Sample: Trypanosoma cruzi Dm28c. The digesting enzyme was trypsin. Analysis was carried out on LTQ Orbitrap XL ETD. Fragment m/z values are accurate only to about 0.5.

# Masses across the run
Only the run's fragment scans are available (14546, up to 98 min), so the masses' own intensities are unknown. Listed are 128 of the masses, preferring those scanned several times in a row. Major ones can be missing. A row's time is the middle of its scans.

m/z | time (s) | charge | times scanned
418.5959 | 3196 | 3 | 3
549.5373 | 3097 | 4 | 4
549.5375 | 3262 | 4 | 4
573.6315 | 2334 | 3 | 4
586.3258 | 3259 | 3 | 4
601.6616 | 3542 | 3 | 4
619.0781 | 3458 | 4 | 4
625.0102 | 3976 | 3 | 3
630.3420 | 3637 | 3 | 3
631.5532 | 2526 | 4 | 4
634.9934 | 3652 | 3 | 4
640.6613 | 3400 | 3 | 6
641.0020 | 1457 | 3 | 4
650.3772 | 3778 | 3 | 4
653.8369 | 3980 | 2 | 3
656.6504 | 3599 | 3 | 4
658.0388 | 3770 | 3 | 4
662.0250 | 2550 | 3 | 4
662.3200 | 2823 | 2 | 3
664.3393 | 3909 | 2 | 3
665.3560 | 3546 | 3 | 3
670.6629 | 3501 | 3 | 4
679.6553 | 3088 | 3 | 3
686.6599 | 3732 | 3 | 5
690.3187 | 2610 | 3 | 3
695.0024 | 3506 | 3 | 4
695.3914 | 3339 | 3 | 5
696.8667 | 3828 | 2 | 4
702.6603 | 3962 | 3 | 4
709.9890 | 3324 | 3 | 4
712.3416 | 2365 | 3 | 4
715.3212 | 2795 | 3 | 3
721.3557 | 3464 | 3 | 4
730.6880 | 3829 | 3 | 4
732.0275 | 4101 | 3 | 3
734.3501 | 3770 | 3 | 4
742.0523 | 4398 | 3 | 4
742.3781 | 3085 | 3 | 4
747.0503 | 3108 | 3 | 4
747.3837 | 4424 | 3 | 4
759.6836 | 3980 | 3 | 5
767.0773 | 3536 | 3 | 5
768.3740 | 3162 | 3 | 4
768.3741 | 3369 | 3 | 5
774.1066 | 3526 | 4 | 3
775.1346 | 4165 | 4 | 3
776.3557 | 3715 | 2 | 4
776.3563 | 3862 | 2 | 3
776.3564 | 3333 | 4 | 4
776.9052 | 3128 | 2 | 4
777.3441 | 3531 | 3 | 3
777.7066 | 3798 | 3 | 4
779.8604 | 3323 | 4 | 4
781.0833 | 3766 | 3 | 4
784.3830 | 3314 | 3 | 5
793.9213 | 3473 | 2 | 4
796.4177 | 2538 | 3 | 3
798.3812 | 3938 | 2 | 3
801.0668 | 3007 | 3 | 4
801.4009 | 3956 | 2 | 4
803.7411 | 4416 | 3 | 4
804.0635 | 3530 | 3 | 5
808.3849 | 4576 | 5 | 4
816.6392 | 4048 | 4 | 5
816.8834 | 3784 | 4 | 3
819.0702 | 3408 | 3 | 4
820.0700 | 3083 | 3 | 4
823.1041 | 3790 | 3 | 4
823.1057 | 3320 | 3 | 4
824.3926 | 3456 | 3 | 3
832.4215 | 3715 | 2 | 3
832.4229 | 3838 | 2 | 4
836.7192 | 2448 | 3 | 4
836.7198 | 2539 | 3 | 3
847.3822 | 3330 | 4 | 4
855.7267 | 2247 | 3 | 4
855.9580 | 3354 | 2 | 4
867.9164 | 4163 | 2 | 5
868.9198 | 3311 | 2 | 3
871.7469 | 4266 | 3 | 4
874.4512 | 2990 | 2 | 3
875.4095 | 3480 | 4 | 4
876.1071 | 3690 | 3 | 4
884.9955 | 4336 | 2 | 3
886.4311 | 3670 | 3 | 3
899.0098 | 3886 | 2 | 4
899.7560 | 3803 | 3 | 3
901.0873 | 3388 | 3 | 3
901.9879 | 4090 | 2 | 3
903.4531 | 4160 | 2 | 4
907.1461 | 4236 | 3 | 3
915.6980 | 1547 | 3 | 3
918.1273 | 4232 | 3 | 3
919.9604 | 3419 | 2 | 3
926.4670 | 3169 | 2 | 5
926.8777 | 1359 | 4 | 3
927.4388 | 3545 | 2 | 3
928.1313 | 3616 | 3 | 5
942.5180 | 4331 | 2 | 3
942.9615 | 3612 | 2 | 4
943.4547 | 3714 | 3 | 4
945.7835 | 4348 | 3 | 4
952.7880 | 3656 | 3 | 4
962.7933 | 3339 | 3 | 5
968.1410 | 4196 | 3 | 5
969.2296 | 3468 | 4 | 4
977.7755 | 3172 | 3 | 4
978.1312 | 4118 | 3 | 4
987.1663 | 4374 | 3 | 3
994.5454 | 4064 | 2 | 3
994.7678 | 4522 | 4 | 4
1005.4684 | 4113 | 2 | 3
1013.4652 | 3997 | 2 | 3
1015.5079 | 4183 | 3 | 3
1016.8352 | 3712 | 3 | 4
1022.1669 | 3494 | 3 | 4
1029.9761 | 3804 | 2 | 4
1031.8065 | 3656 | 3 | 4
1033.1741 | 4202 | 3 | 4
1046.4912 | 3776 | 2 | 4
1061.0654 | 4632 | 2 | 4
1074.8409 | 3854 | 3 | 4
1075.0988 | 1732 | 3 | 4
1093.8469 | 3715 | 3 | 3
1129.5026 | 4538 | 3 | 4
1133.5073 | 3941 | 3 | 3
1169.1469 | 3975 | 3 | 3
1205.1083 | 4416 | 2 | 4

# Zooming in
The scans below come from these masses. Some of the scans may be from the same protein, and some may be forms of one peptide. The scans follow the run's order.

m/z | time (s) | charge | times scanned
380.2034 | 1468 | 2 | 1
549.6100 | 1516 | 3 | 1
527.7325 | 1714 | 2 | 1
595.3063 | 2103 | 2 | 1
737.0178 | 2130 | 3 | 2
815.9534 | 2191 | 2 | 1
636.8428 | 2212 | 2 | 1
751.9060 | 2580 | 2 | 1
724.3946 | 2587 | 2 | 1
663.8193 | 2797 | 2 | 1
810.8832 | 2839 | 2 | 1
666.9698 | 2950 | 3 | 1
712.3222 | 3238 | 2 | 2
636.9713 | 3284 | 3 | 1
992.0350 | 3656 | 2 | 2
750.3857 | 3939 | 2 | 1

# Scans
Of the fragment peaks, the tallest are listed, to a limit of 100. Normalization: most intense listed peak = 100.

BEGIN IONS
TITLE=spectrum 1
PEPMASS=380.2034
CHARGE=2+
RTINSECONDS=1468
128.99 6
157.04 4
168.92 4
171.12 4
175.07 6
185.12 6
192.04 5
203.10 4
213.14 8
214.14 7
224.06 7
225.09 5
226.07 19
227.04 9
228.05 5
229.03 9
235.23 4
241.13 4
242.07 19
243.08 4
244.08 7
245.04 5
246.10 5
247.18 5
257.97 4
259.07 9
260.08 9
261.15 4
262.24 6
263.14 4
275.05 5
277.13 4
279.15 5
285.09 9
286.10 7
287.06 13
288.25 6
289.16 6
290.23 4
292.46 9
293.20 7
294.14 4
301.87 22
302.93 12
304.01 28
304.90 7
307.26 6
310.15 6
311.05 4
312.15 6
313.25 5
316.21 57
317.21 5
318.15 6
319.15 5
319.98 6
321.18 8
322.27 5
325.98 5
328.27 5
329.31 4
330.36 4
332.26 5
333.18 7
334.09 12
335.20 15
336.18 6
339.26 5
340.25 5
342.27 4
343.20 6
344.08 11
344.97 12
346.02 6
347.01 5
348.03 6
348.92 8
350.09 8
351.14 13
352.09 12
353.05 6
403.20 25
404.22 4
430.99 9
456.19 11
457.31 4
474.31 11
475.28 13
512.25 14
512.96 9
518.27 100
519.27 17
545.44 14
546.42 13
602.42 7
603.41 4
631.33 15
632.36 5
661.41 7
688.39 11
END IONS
Labelled peaks: b(2)+ = 128.99, y(1)-H2O+ = 157.04, y(1)+ = 175.07, b(3)-H2O+ = 224.06, b(3)+ = 242.07, y(2)-NH3+ = 287.06, y(2)+ = 304.01, y(5)++ = 316.21, y(3)+ = 403.20, y(3)+ isotope = 404.22, b(5)+ = 456.19, b(5)+ isotope = 457.31, y(4)+ = 518.27, y(4)+ isotope = 519.27, y(5)+ = 631.33, y(5)+ isotope = 632.36, y(6)+ = 688.39
First choice: AGIDVER (99%)

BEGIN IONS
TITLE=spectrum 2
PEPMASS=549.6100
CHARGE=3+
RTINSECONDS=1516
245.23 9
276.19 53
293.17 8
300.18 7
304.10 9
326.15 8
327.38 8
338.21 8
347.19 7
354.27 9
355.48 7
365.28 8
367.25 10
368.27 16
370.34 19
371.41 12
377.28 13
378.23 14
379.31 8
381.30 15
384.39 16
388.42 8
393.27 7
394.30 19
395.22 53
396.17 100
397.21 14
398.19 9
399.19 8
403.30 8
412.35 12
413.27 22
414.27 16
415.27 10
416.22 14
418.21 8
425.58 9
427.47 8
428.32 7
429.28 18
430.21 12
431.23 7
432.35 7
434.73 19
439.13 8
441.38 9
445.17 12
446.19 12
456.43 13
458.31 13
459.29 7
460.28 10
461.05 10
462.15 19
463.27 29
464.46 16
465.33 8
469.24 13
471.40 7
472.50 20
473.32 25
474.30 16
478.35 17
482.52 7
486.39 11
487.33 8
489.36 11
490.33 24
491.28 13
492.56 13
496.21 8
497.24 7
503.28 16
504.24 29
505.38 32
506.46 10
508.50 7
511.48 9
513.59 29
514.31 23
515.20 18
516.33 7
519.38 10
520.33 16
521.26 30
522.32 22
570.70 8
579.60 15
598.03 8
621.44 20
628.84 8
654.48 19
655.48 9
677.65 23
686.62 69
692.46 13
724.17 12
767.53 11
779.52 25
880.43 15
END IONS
Labelled peaks: y(2)+ = 276.19, b(4)-H2O+ = 370.34, b(7)++ = 384.39, b(4)+ = 388.42, y(4)-NH3+ = 473.32, b(9)++ = 478.35, y(4)+ = 490.33, b(11)++ = 579.60, y(5)+ = 621.44, b(12)++ = 628.84, b(6)+ = 654.48, b(6)+ isotope = 655.48, b(13)++ = 686.62, y(6)+ = 692.46, b(7)+ = 767.53, y(7)+ = 779.52
First choice: TGKTEHLTSAMVDTR (99%)

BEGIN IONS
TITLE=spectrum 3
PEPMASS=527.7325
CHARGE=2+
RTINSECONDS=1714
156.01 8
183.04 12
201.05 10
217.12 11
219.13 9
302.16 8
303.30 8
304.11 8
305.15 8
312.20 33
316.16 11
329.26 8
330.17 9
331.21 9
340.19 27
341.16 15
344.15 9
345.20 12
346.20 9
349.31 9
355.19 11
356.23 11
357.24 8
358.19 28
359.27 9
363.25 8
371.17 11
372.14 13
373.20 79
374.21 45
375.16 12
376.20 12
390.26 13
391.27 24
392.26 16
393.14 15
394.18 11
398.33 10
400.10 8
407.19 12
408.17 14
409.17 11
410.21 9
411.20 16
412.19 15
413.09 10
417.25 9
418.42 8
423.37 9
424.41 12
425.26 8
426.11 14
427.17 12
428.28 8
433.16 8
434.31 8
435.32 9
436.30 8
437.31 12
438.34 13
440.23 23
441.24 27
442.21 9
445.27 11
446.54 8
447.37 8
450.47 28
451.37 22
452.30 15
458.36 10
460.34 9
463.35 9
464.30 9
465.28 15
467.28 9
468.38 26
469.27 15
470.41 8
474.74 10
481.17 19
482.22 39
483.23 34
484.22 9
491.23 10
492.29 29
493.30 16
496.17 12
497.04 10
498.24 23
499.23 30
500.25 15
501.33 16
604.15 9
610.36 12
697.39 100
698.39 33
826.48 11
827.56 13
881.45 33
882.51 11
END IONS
Labelled peaks: none made
First choice: no reliable match

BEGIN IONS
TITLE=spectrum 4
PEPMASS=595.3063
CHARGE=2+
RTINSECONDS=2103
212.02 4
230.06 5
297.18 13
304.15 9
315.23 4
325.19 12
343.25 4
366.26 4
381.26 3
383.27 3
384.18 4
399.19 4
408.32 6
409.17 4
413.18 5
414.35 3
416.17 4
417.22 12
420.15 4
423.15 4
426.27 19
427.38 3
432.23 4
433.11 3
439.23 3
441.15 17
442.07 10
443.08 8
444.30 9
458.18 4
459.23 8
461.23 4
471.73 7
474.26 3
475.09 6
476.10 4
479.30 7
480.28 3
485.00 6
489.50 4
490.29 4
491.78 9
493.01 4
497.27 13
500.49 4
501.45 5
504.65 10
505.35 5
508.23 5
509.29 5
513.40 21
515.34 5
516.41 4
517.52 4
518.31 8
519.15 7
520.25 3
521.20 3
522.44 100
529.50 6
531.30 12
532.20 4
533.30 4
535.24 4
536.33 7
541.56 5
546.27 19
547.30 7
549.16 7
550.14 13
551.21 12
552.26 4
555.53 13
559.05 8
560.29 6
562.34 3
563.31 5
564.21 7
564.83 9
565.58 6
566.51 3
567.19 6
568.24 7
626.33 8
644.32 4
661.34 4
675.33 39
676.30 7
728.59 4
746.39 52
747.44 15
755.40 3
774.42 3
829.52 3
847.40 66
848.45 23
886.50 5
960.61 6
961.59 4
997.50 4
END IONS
Labelled peaks: b(3)-H2O+ = 212.02, b(3)+ = 230.06, y(2)+ = 304.15, a(4)+ = 315.23, b(4)-H2O+ = 325.19, b(4)+ = 343.25, y(3)-H2O+ = 399.19, y(3)+ = 417.22, b(5)-H2O+ = 426.27, b(5)-H2O+ isotope = 427.38, b(5)+ = 444.30, b(6)-H2O+ = 497.27, b(6)+ = 515.34, y(9)-H2O++ = 522.44, y(9)++ = 531.30, y(4)+ = 546.27, y(4)+ isotope = 547.30, b(7)-H2O+ = 626.33, b(7)+ = 644.32, y(5)+ = 675.33, y(5)+ isotope = 676.30, y(6)+ = 746.39, y(6)+ isotope = 747.44, b(8)-H2O+ = 755.40, y(7)+ = 847.40, y(7)+ isotope = 848.45, b(9)+ = 886.50, b(10)-H2O+ = 997.50
First choice: AGTLTAEELER (99%)

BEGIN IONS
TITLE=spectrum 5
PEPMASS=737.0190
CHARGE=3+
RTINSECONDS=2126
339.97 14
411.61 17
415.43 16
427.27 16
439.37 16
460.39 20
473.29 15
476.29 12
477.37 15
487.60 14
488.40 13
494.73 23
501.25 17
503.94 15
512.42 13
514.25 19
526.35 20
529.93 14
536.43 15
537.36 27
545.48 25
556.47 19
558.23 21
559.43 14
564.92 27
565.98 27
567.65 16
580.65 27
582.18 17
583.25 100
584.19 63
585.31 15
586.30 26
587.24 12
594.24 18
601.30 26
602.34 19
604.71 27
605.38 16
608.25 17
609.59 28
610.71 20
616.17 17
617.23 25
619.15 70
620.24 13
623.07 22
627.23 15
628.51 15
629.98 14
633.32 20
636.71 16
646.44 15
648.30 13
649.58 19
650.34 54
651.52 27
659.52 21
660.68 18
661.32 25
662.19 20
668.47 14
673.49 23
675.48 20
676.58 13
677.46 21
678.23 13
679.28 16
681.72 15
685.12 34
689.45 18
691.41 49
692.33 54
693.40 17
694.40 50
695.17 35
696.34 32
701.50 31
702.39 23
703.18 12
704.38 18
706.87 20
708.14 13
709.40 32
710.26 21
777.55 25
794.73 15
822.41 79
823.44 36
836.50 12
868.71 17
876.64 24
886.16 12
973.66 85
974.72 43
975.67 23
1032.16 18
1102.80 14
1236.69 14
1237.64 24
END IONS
Labelled peaks: b(8)++ = 460.39, y(4)+ = 476.29, b(9)++ = 503.94, b(5)+ = 586.30, b(5)+ isotope = 587.24, y(5)+ = 605.38, b(11)++ = 619.15, y(13)++ = 694.40, y(7)+ = 777.55, b(7)+ = 822.41, b(7)+ isotope = 823.44, y(8)+ = 876.64, y(16)++ = 886.16, y(9)+ = 973.66, y(9)+ isotope = 974.72, b(19)++ = 1032.16, b(11)+ = 1236.69
First choice: GEDHFVHPSTEPVTAESIEK (99%)

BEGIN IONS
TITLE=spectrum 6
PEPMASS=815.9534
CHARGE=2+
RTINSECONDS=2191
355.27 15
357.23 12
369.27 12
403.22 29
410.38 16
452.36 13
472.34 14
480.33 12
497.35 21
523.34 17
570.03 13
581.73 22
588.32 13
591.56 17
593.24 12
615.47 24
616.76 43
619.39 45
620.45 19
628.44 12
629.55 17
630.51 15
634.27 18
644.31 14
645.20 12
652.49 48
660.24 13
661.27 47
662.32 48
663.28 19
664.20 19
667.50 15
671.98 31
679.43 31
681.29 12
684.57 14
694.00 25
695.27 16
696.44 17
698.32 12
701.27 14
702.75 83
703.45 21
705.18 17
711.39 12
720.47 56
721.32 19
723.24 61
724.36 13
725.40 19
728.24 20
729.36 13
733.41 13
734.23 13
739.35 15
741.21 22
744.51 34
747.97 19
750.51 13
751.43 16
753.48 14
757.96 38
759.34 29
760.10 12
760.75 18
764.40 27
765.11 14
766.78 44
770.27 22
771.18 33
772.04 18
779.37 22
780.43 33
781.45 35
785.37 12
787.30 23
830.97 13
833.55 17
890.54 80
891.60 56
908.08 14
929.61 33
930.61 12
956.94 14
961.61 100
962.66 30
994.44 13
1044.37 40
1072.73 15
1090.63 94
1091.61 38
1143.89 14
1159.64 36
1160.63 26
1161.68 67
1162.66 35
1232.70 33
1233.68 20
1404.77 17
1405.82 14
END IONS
Labelled peaks: y(4)+ = 403.22, b(5)-H2O+ = 452.36, b(6)-H2O+ = 523.34, y(6)+ = 619.39, y(6)+ isotope = 620.45, y(14)++ or b(7)-H2O+ = 652.49, y(7)+ = 720.47, y(7)+ isotope = 721.32, b(9)-H2O+ = 780.43, y(8)+ = 833.55, y(9)+ = 890.54, y(9)+ isotope = 891.60, y(10)+ = 961.61, y(10)+ isotope = 962.66, y(11)+ = 1090.63, y(11)+ isotope = 1091.61, y(12)+ = 1161.68, y(12)+ isotope = 1162.66, y(13)+ = 1232.70, y(13)+ isotope = 1233.68, y(15)+ = 1404.77, y(15)+ isotope = 1405.82
First choice: LLTAAAEAGLTSEAGKK (99%)

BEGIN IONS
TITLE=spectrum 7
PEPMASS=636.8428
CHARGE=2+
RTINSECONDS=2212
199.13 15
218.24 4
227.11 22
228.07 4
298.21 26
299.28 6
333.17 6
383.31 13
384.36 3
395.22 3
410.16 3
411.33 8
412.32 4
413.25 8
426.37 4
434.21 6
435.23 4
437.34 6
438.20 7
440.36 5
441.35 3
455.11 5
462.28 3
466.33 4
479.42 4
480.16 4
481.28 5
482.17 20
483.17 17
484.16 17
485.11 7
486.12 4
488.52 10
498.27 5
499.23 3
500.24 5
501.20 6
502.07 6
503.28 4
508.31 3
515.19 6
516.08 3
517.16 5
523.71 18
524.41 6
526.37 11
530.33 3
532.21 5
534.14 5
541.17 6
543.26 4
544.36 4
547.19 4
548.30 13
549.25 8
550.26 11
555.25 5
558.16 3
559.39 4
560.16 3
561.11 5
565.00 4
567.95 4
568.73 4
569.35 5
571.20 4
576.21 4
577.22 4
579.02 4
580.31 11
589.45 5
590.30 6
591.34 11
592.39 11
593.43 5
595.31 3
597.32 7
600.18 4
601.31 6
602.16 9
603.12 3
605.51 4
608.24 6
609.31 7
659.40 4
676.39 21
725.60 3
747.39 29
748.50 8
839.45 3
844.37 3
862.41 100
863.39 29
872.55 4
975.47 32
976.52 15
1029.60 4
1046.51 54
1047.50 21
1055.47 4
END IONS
Labelled peaks: a(2)+ = 199.13, y(2)+ = 218.24, b(2)+ = 227.11, b(3)+ = 298.21, y(3)+ = 333.17, a(4)+ = 383.31, b(4)+ = 411.33, y(4)+ = 434.21, y(9)++ = 488.52, b(5)-H2O+ = 508.31, y(10)++ = 523.71, b(5)+ = 526.37, y(5)+ = 548.30, y(11)++ or b(6)-NH3+ = 580.31, b(6)+ = 597.32, y(6)+ = 676.39, y(7)+ = 747.39, y(7)+ isotope = 748.50, b(8)+ = 839.45, y(8)-H2O+ = 844.37, y(8)+ = 862.41, y(8)+ isotope = 863.39, y(9)+ = 975.47, y(9)+ isotope = 976.52, y(10)+ = 1046.51, y(10)+ isotope = 1047.50, b(10)+ = 1055.47
First choice: LLAIDAQNTDAK (99%)

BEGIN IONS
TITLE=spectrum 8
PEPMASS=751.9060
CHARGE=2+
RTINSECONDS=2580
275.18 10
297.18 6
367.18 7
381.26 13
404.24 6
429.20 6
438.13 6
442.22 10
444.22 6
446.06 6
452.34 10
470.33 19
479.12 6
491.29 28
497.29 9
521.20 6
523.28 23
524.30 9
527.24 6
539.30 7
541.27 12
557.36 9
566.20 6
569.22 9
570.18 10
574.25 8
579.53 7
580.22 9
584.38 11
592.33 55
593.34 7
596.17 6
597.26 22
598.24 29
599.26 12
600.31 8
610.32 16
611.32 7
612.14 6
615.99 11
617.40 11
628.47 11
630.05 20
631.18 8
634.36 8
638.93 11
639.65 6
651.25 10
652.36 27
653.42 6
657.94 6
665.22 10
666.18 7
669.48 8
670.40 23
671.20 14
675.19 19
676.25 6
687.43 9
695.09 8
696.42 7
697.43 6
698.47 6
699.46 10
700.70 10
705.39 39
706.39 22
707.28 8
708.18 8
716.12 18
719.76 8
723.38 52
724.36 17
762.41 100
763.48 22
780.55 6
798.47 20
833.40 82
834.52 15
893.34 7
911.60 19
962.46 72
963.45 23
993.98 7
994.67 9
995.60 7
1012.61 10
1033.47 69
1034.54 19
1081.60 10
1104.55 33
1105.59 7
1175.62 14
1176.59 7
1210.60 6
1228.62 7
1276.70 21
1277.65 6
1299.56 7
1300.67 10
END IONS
Against scan 6, the neutral mass is about 128.09 Da lighter. Shifted by that mass: that scan's y(4)+ to 275.18 (y(3)+ here), y(6)+ to 491.29 (y(5)+ here), y(7)+ to 592.33 (y(6)+ here), y(8)+ to 705.39 (y(7)+ here), y(9)+ to 762.41 (y(8)+ here).
Labelled peaks: y(3)+ = 275.18, b(4)-H2O+ = 381.26, y(4)+ = 404.24, a(5)+ = 442.22, b(5)-H2O+ = 452.34, b(5)+ = 470.33, y(5)+ = 491.29, b(6)-H2O+ = 523.28, b(6)-H2O+ isotope = 524.30, b(6)+ = 541.27, y(6)-H2O+ = 574.25, y(6)+ = 592.33, y(6)+ isotope = 593.34, y(14)++ = 638.93, b(7)-H2O+ = 652.36, b(7)-H2O+ isotope = 653.42, b(7)+ = 670.40, y(7)-H2O+ = 687.43, y(7)+ = 705.39, y(7)+ isotope = 706.39, b(8)-H2O+ = 723.38, b(8)-H2O+ isotope = 724.36, y(8)+ = 762.41, y(8)+ isotope = 763.48, b(9)-H2O+ = 780.55, b(9)+ = 798.47, y(9)+ = 833.40, y(9)+ isotope = 834.52, b(10)+ = 911.60, y(10)+ = 962.46, y(10)+ isotope = 963.45, b(11)+ = 1012.61, y(11)+ = 1033.47, y(11)+ isotope = 1034.54, b(12)-H2O+ = 1081.60, y(12)+ = 1104.55, y(12)+ isotope = 1105.59, y(13)+ = 1175.62, y(13)+ isotope = 1176.59, b(13)-H2O+ = 1210.60, b(13)+ = 1228.62, y(14)+ = 1276.70, y(14)+ isotope = 1277.65, b(14)+ = 1299.56
First choice: LLTAAAEAGLTSEAGK (99%)

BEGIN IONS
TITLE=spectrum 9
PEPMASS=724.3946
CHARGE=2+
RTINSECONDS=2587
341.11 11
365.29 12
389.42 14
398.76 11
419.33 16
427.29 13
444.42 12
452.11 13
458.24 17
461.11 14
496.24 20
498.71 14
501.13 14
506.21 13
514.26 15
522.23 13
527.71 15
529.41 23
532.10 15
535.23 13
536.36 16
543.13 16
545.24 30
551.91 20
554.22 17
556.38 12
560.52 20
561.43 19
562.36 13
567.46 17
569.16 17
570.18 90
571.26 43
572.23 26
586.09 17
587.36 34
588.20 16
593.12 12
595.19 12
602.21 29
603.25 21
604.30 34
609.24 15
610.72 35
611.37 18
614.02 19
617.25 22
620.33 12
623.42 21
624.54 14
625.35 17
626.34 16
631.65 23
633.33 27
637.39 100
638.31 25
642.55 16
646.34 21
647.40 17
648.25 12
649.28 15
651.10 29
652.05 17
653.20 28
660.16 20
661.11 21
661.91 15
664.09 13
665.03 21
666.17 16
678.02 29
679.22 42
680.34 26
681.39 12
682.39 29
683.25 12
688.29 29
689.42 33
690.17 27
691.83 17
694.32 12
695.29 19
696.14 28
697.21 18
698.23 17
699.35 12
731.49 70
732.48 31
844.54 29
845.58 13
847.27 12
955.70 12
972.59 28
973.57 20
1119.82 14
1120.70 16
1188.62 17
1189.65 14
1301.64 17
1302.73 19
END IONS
Labelled peaks: y(4)-NH3+ = 427.29, y(4)+ = 444.42, b(5)-H2O+ = 458.24, y(10)++ = 560.52, b(6)-NH3+ = 587.36, b(6)-NH3+ isotope = 588.20, b(6)+ = 604.30, y(11)++ = 610.72, y(12)-H2O++ = 637.39, y(7)+ = 731.49, y(7)+ isotope = 732.48, y(8)+ = 844.54, y(8)+ isotope = 845.58, y(9)+ = 972.59, y(9)+ isotope = 973.57, b(12)+ = 1188.62, b(12)+ isotope = 1189.65, b(13)+ = 1301.64
First choice: GVATM(ox)QIGETAILK (99%)

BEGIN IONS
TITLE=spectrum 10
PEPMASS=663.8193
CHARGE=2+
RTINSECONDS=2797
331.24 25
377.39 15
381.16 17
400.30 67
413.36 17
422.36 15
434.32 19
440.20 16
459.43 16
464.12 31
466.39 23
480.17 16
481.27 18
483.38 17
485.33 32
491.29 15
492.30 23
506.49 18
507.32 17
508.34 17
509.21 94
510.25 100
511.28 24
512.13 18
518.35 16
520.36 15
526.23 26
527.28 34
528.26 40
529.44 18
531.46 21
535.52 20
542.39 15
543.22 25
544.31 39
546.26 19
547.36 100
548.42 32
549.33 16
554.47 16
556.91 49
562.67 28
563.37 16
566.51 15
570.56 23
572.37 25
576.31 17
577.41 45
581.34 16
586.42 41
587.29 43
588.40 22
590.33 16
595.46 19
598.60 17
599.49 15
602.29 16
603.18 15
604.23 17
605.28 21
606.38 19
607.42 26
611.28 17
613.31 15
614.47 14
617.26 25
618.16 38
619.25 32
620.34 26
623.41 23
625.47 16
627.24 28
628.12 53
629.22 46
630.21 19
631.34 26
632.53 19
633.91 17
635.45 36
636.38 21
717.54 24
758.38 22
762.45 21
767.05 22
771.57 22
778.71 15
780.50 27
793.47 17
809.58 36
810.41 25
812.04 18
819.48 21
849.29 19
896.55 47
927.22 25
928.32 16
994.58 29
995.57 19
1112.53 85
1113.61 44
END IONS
Labelled peaks: y(3)+ = 400.30, b(4)-H2O+ = 413.36, b(5)+ = 518.35, y(4)+ = 547.36, y(4)+ isotope = 548.42, y(9)++ = 556.91, y(6)+ = 809.58, y(7)+ = 896.55, y(9)+ = 1112.53, y(9)+ isotope = 1113.61
First choice: TISESFDFPQR (99%)

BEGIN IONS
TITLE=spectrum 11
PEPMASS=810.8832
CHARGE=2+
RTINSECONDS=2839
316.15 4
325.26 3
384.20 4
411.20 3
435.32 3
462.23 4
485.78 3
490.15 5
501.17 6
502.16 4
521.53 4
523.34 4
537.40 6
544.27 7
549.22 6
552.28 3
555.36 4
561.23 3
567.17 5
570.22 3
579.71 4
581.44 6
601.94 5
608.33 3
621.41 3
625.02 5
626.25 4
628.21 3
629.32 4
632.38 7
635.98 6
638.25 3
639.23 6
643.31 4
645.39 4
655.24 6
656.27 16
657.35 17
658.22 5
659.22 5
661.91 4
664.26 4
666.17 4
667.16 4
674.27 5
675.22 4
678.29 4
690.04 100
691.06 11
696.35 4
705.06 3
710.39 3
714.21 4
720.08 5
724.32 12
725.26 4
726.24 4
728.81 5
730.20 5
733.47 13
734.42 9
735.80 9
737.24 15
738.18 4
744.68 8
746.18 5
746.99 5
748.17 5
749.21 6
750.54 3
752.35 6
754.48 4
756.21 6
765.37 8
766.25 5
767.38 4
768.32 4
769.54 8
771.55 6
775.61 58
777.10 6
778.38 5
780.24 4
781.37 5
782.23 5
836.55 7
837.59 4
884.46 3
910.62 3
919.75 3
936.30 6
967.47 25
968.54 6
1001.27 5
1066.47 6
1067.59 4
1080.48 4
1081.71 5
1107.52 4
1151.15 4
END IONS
Labelled peaks: y(4)+ = 523.34, b(6)-H2O+ = 537.40, b(6)+ = 555.36, y(13)++ = 690.04, y(6)+ = 737.24, y(6)+ isotope = 738.18, b(9)+ = 884.46, y(8)+ = 967.47, y(8)+ isotope = 968.54, y(9)+ = 1066.47, y(9)+ isotope = 1067.59
First choice: EIPSGAVMVDVDC(cam)TK (99%)

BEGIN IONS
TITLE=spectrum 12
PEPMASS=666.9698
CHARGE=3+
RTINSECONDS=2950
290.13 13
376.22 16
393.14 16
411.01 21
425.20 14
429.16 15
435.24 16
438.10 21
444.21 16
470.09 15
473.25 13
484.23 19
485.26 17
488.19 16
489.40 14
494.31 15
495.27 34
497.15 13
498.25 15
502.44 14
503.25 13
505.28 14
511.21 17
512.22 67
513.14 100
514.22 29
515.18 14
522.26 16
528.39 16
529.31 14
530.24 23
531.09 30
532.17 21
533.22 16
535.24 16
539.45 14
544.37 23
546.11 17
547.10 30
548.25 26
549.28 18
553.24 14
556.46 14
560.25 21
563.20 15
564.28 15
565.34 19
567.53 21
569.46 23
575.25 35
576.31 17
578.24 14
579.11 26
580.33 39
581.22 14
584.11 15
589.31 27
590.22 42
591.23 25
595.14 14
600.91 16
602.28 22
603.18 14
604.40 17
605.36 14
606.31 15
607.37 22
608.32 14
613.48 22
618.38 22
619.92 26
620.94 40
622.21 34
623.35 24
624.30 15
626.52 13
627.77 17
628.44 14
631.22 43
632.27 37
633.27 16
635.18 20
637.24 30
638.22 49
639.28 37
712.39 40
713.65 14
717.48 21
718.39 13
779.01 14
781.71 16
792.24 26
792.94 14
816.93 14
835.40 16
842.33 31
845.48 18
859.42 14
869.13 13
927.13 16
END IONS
Labelled peaks: none made
First choice: no confident match

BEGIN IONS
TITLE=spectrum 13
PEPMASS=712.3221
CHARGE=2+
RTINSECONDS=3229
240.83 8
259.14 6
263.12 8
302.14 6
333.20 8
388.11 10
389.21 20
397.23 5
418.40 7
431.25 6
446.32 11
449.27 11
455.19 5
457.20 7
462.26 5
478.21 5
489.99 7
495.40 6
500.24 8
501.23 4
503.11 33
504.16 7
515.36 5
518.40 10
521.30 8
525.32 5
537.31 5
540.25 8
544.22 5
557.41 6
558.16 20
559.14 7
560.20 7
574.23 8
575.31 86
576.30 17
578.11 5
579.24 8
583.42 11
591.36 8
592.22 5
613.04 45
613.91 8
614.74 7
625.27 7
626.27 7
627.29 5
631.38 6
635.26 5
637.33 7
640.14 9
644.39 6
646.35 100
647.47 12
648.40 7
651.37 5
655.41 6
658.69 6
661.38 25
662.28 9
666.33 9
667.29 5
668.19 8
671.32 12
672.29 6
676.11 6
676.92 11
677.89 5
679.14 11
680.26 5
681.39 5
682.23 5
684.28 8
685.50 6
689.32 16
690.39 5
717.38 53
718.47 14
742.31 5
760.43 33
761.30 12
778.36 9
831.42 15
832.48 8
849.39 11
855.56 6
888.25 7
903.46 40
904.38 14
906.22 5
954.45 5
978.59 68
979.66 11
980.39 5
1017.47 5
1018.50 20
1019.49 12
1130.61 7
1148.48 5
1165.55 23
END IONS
Labelled peaks: b(3)-H2O+ = 388.11, y(3)+ = 389.21, y(4)-H2O+ = 500.24, b(4)-H2O+ = 503.11, b(4)-H2O+ isotope = 504.16, y(4)+ = 518.40, b(4)+ = 521.30, y(5)+ = 575.31, y(5)+ isotope = 576.30, y(10)++ = 583.42, y(6)+ = 646.35, y(6)+ isotope = 647.47, b(5)-H2O+ = 689.32, b(5)-H2O+ isotope = 690.39, y(7)+ = 717.38, y(7)+ isotope = 718.47, b(6)+ = 778.36, b(7)-H2O+ = 831.42, b(7)-H2O+ isotope = 832.48, b(7)+ = 849.39, y(8)+ = 903.46, y(8)+ isotope = 904.38, b(9)-H2O+ = 1017.47, y(9)+ = 1018.50, y(9)+ isotope = 1019.49, b(10)+ = 1148.48, y(10)+ = 1165.55
First choice: EEFDWAAGELEK (99%)

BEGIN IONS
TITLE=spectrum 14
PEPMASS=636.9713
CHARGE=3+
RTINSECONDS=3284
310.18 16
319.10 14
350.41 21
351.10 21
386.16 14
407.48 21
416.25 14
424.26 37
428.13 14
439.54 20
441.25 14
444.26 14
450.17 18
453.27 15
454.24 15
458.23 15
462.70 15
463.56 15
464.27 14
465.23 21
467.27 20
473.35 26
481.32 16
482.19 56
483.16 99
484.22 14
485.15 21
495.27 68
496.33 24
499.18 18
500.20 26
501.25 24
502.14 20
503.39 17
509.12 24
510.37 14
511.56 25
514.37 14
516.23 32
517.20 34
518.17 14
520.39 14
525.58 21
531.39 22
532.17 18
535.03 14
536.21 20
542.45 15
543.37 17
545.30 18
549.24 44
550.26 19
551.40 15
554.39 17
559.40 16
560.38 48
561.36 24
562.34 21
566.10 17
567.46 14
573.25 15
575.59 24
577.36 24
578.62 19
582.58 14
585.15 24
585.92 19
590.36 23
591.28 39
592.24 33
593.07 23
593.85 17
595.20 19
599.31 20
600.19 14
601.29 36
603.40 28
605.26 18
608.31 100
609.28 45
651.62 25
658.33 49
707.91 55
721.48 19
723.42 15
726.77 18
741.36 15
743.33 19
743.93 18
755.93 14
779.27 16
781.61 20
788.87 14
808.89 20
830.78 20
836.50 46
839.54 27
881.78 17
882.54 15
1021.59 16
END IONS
Labelled peaks: y(2)+ = 310.18, y(3)+ = 424.26, b(9)++ = 473.35, y(8)++ = 483.16, y(4)+ = 495.27, y(4)+ isotope = 496.33, b(5)+ = 545.30, y(5)-H2O+ = 590.36, y(5)+ = 608.31, y(5)+ isotope = 609.28, b(6)+ = 658.33, b(13)++ = 707.91, y(6)+ = 721.48, b(7)-H2O+ = 741.36, b(14)++ = 743.33, y(7)+ = 836.50, y(15)++ = 839.54, y(9)+ = 1021.59
First choice: AC(cam)TPDLTEGQDLLANYK (99%)

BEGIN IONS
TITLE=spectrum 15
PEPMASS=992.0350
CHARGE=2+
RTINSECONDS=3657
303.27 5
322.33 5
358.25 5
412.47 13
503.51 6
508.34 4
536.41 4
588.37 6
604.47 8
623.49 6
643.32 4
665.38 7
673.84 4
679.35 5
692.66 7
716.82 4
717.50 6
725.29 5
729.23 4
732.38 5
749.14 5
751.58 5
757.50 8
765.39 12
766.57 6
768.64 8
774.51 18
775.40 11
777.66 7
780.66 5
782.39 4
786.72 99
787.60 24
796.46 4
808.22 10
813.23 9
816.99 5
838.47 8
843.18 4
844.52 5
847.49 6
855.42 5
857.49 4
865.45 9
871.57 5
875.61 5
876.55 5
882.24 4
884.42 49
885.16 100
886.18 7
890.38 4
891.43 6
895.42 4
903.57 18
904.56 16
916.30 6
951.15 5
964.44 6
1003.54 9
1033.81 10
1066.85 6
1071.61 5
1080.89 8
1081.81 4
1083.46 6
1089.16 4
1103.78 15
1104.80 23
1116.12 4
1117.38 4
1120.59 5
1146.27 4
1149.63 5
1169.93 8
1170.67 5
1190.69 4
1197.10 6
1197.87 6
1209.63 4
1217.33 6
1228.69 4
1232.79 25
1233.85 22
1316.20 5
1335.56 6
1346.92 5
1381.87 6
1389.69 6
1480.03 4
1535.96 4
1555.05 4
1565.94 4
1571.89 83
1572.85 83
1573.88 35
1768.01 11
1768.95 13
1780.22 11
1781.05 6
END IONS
Labelled peaks: y(3)+ = 303.27, b(4)+ = 412.47, y(5)+ = 503.51, y(6)+ = 604.47, y(7)+ = 717.50, b(7)+ = 751.58, y(8)-NH3+ = 757.50, y(8)+ = 774.51, y(8)+ isotope = 775.40, y(15)++ = 786.72, y(17)++ = 884.42, y(9)+ = 903.57, b(9)-NH3+ = 964.44, y(11)+ = 1103.78, b(11)+ = 1209.63, y(12)+ = 1232.79, y(12)+ isotope = 1233.85, y(15)+ = 1571.89, y(15)+ isotope = 1572.85, y(17)+ = 1768.01, y(17)+ isotope = 1768.95
First choice: SQPVPEIETVEGLTTVVGK (99%)

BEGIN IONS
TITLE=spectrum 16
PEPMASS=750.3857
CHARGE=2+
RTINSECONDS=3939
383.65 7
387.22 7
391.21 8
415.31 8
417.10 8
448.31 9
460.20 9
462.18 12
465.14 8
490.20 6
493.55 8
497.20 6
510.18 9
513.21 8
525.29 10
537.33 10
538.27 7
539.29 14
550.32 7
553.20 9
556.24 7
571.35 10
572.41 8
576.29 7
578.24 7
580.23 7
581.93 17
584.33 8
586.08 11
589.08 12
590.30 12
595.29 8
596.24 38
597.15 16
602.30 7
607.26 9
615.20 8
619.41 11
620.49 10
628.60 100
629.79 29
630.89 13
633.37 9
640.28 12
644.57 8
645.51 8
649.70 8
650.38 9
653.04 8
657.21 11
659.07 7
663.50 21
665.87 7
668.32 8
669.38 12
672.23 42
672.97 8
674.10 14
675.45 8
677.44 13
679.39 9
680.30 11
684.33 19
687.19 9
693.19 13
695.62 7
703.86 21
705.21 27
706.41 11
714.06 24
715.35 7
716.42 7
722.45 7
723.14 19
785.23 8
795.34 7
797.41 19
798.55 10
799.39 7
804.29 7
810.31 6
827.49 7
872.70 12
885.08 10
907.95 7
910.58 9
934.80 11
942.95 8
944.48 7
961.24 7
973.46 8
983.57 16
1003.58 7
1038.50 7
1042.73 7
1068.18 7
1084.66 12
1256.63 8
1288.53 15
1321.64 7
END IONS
Labelled peaks: none made
First choice: no confident match

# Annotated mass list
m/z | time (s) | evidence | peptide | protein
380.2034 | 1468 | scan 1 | AGIDVER | Putative 40S ribosomal protein S18 (A0A2V2VNS9)
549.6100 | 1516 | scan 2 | TGKTEHLTSAMVDTR | Putative 40S ribosomal protein S18 (A0A2V2VNS9)
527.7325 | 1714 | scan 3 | not assigned | -
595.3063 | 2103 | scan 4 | AGTLTAEELER | Putative 40S ribosomal protein S18 (A0A2V2VNS9)
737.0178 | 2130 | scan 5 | GEDHFVHPSTEPVTAESIEK | Protein disulfide-isomerase (A0A2V2VFG7)
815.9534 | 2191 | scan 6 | LLTAAAEAGLTSEAGKK | Thiol-dependent reductase 1 (V5DBY4)
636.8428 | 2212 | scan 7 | LLAIDAQNTDAK | peptidylprolyl isomerase (V5AP12)
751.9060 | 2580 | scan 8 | LLTAAAEAGLTSEAGK | Thiol-dependent reductase 1 (V5DBY4)
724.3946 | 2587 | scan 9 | GVATM(ox)QIGETAILK | peptidylprolyl isomerase (V5AP12)
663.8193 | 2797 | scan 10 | TISESFDFPQR | Methyltransferase type 11 domain-containing protein (V5AUM3)
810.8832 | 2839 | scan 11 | EIPSGAVMVDVDC(cam)TK | Protein disulfide-isomerase (A0A2V2VFG7)
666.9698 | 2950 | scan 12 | not assigned | -
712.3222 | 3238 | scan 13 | EEFDWAAGELEK | Thiol-dependent reductase 1 (V5DBY4)
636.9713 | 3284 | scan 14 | AC(cam)TPDLTEGQDLLANYK | Thiol-dependent reductase 1 (V5DBY4)
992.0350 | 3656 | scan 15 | SQPVPEIETVEGLTTVVGK | Protein disulfide-isomerase (A0A2V2VFG7)
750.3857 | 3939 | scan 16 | not assigned | -

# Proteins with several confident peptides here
- Scans 1, 2 and 4: 3 peptides of Putative 40S ribosomal protein S18 (C3747_73g46, A0A2V2VNS9). These scans cover residues 49-55, 57-67 and 93-107 of its 153 residues.
- Scans 5, 11 and 15: 3 peptides of Protein disulfide-isomerase (C3747_285g28, A0A2V2VFG7). These scans cover residues 65-79, 306-325 and 341-359 of its 481 residues.
- Scans 6, 8, 13 and 14: 4 peptides of Thiol-dependent reductase 1 (TCDM_06784, V5DBY4). These scans cover residues 347-358 and 392-425 of its 445 residues.
- Scans 7 and 9: 2 peptides of peptidylprolyl isomerase (TCDM_09867, V5AP12). These scans cover residues 156-169 and 442-453 of its 480 residues.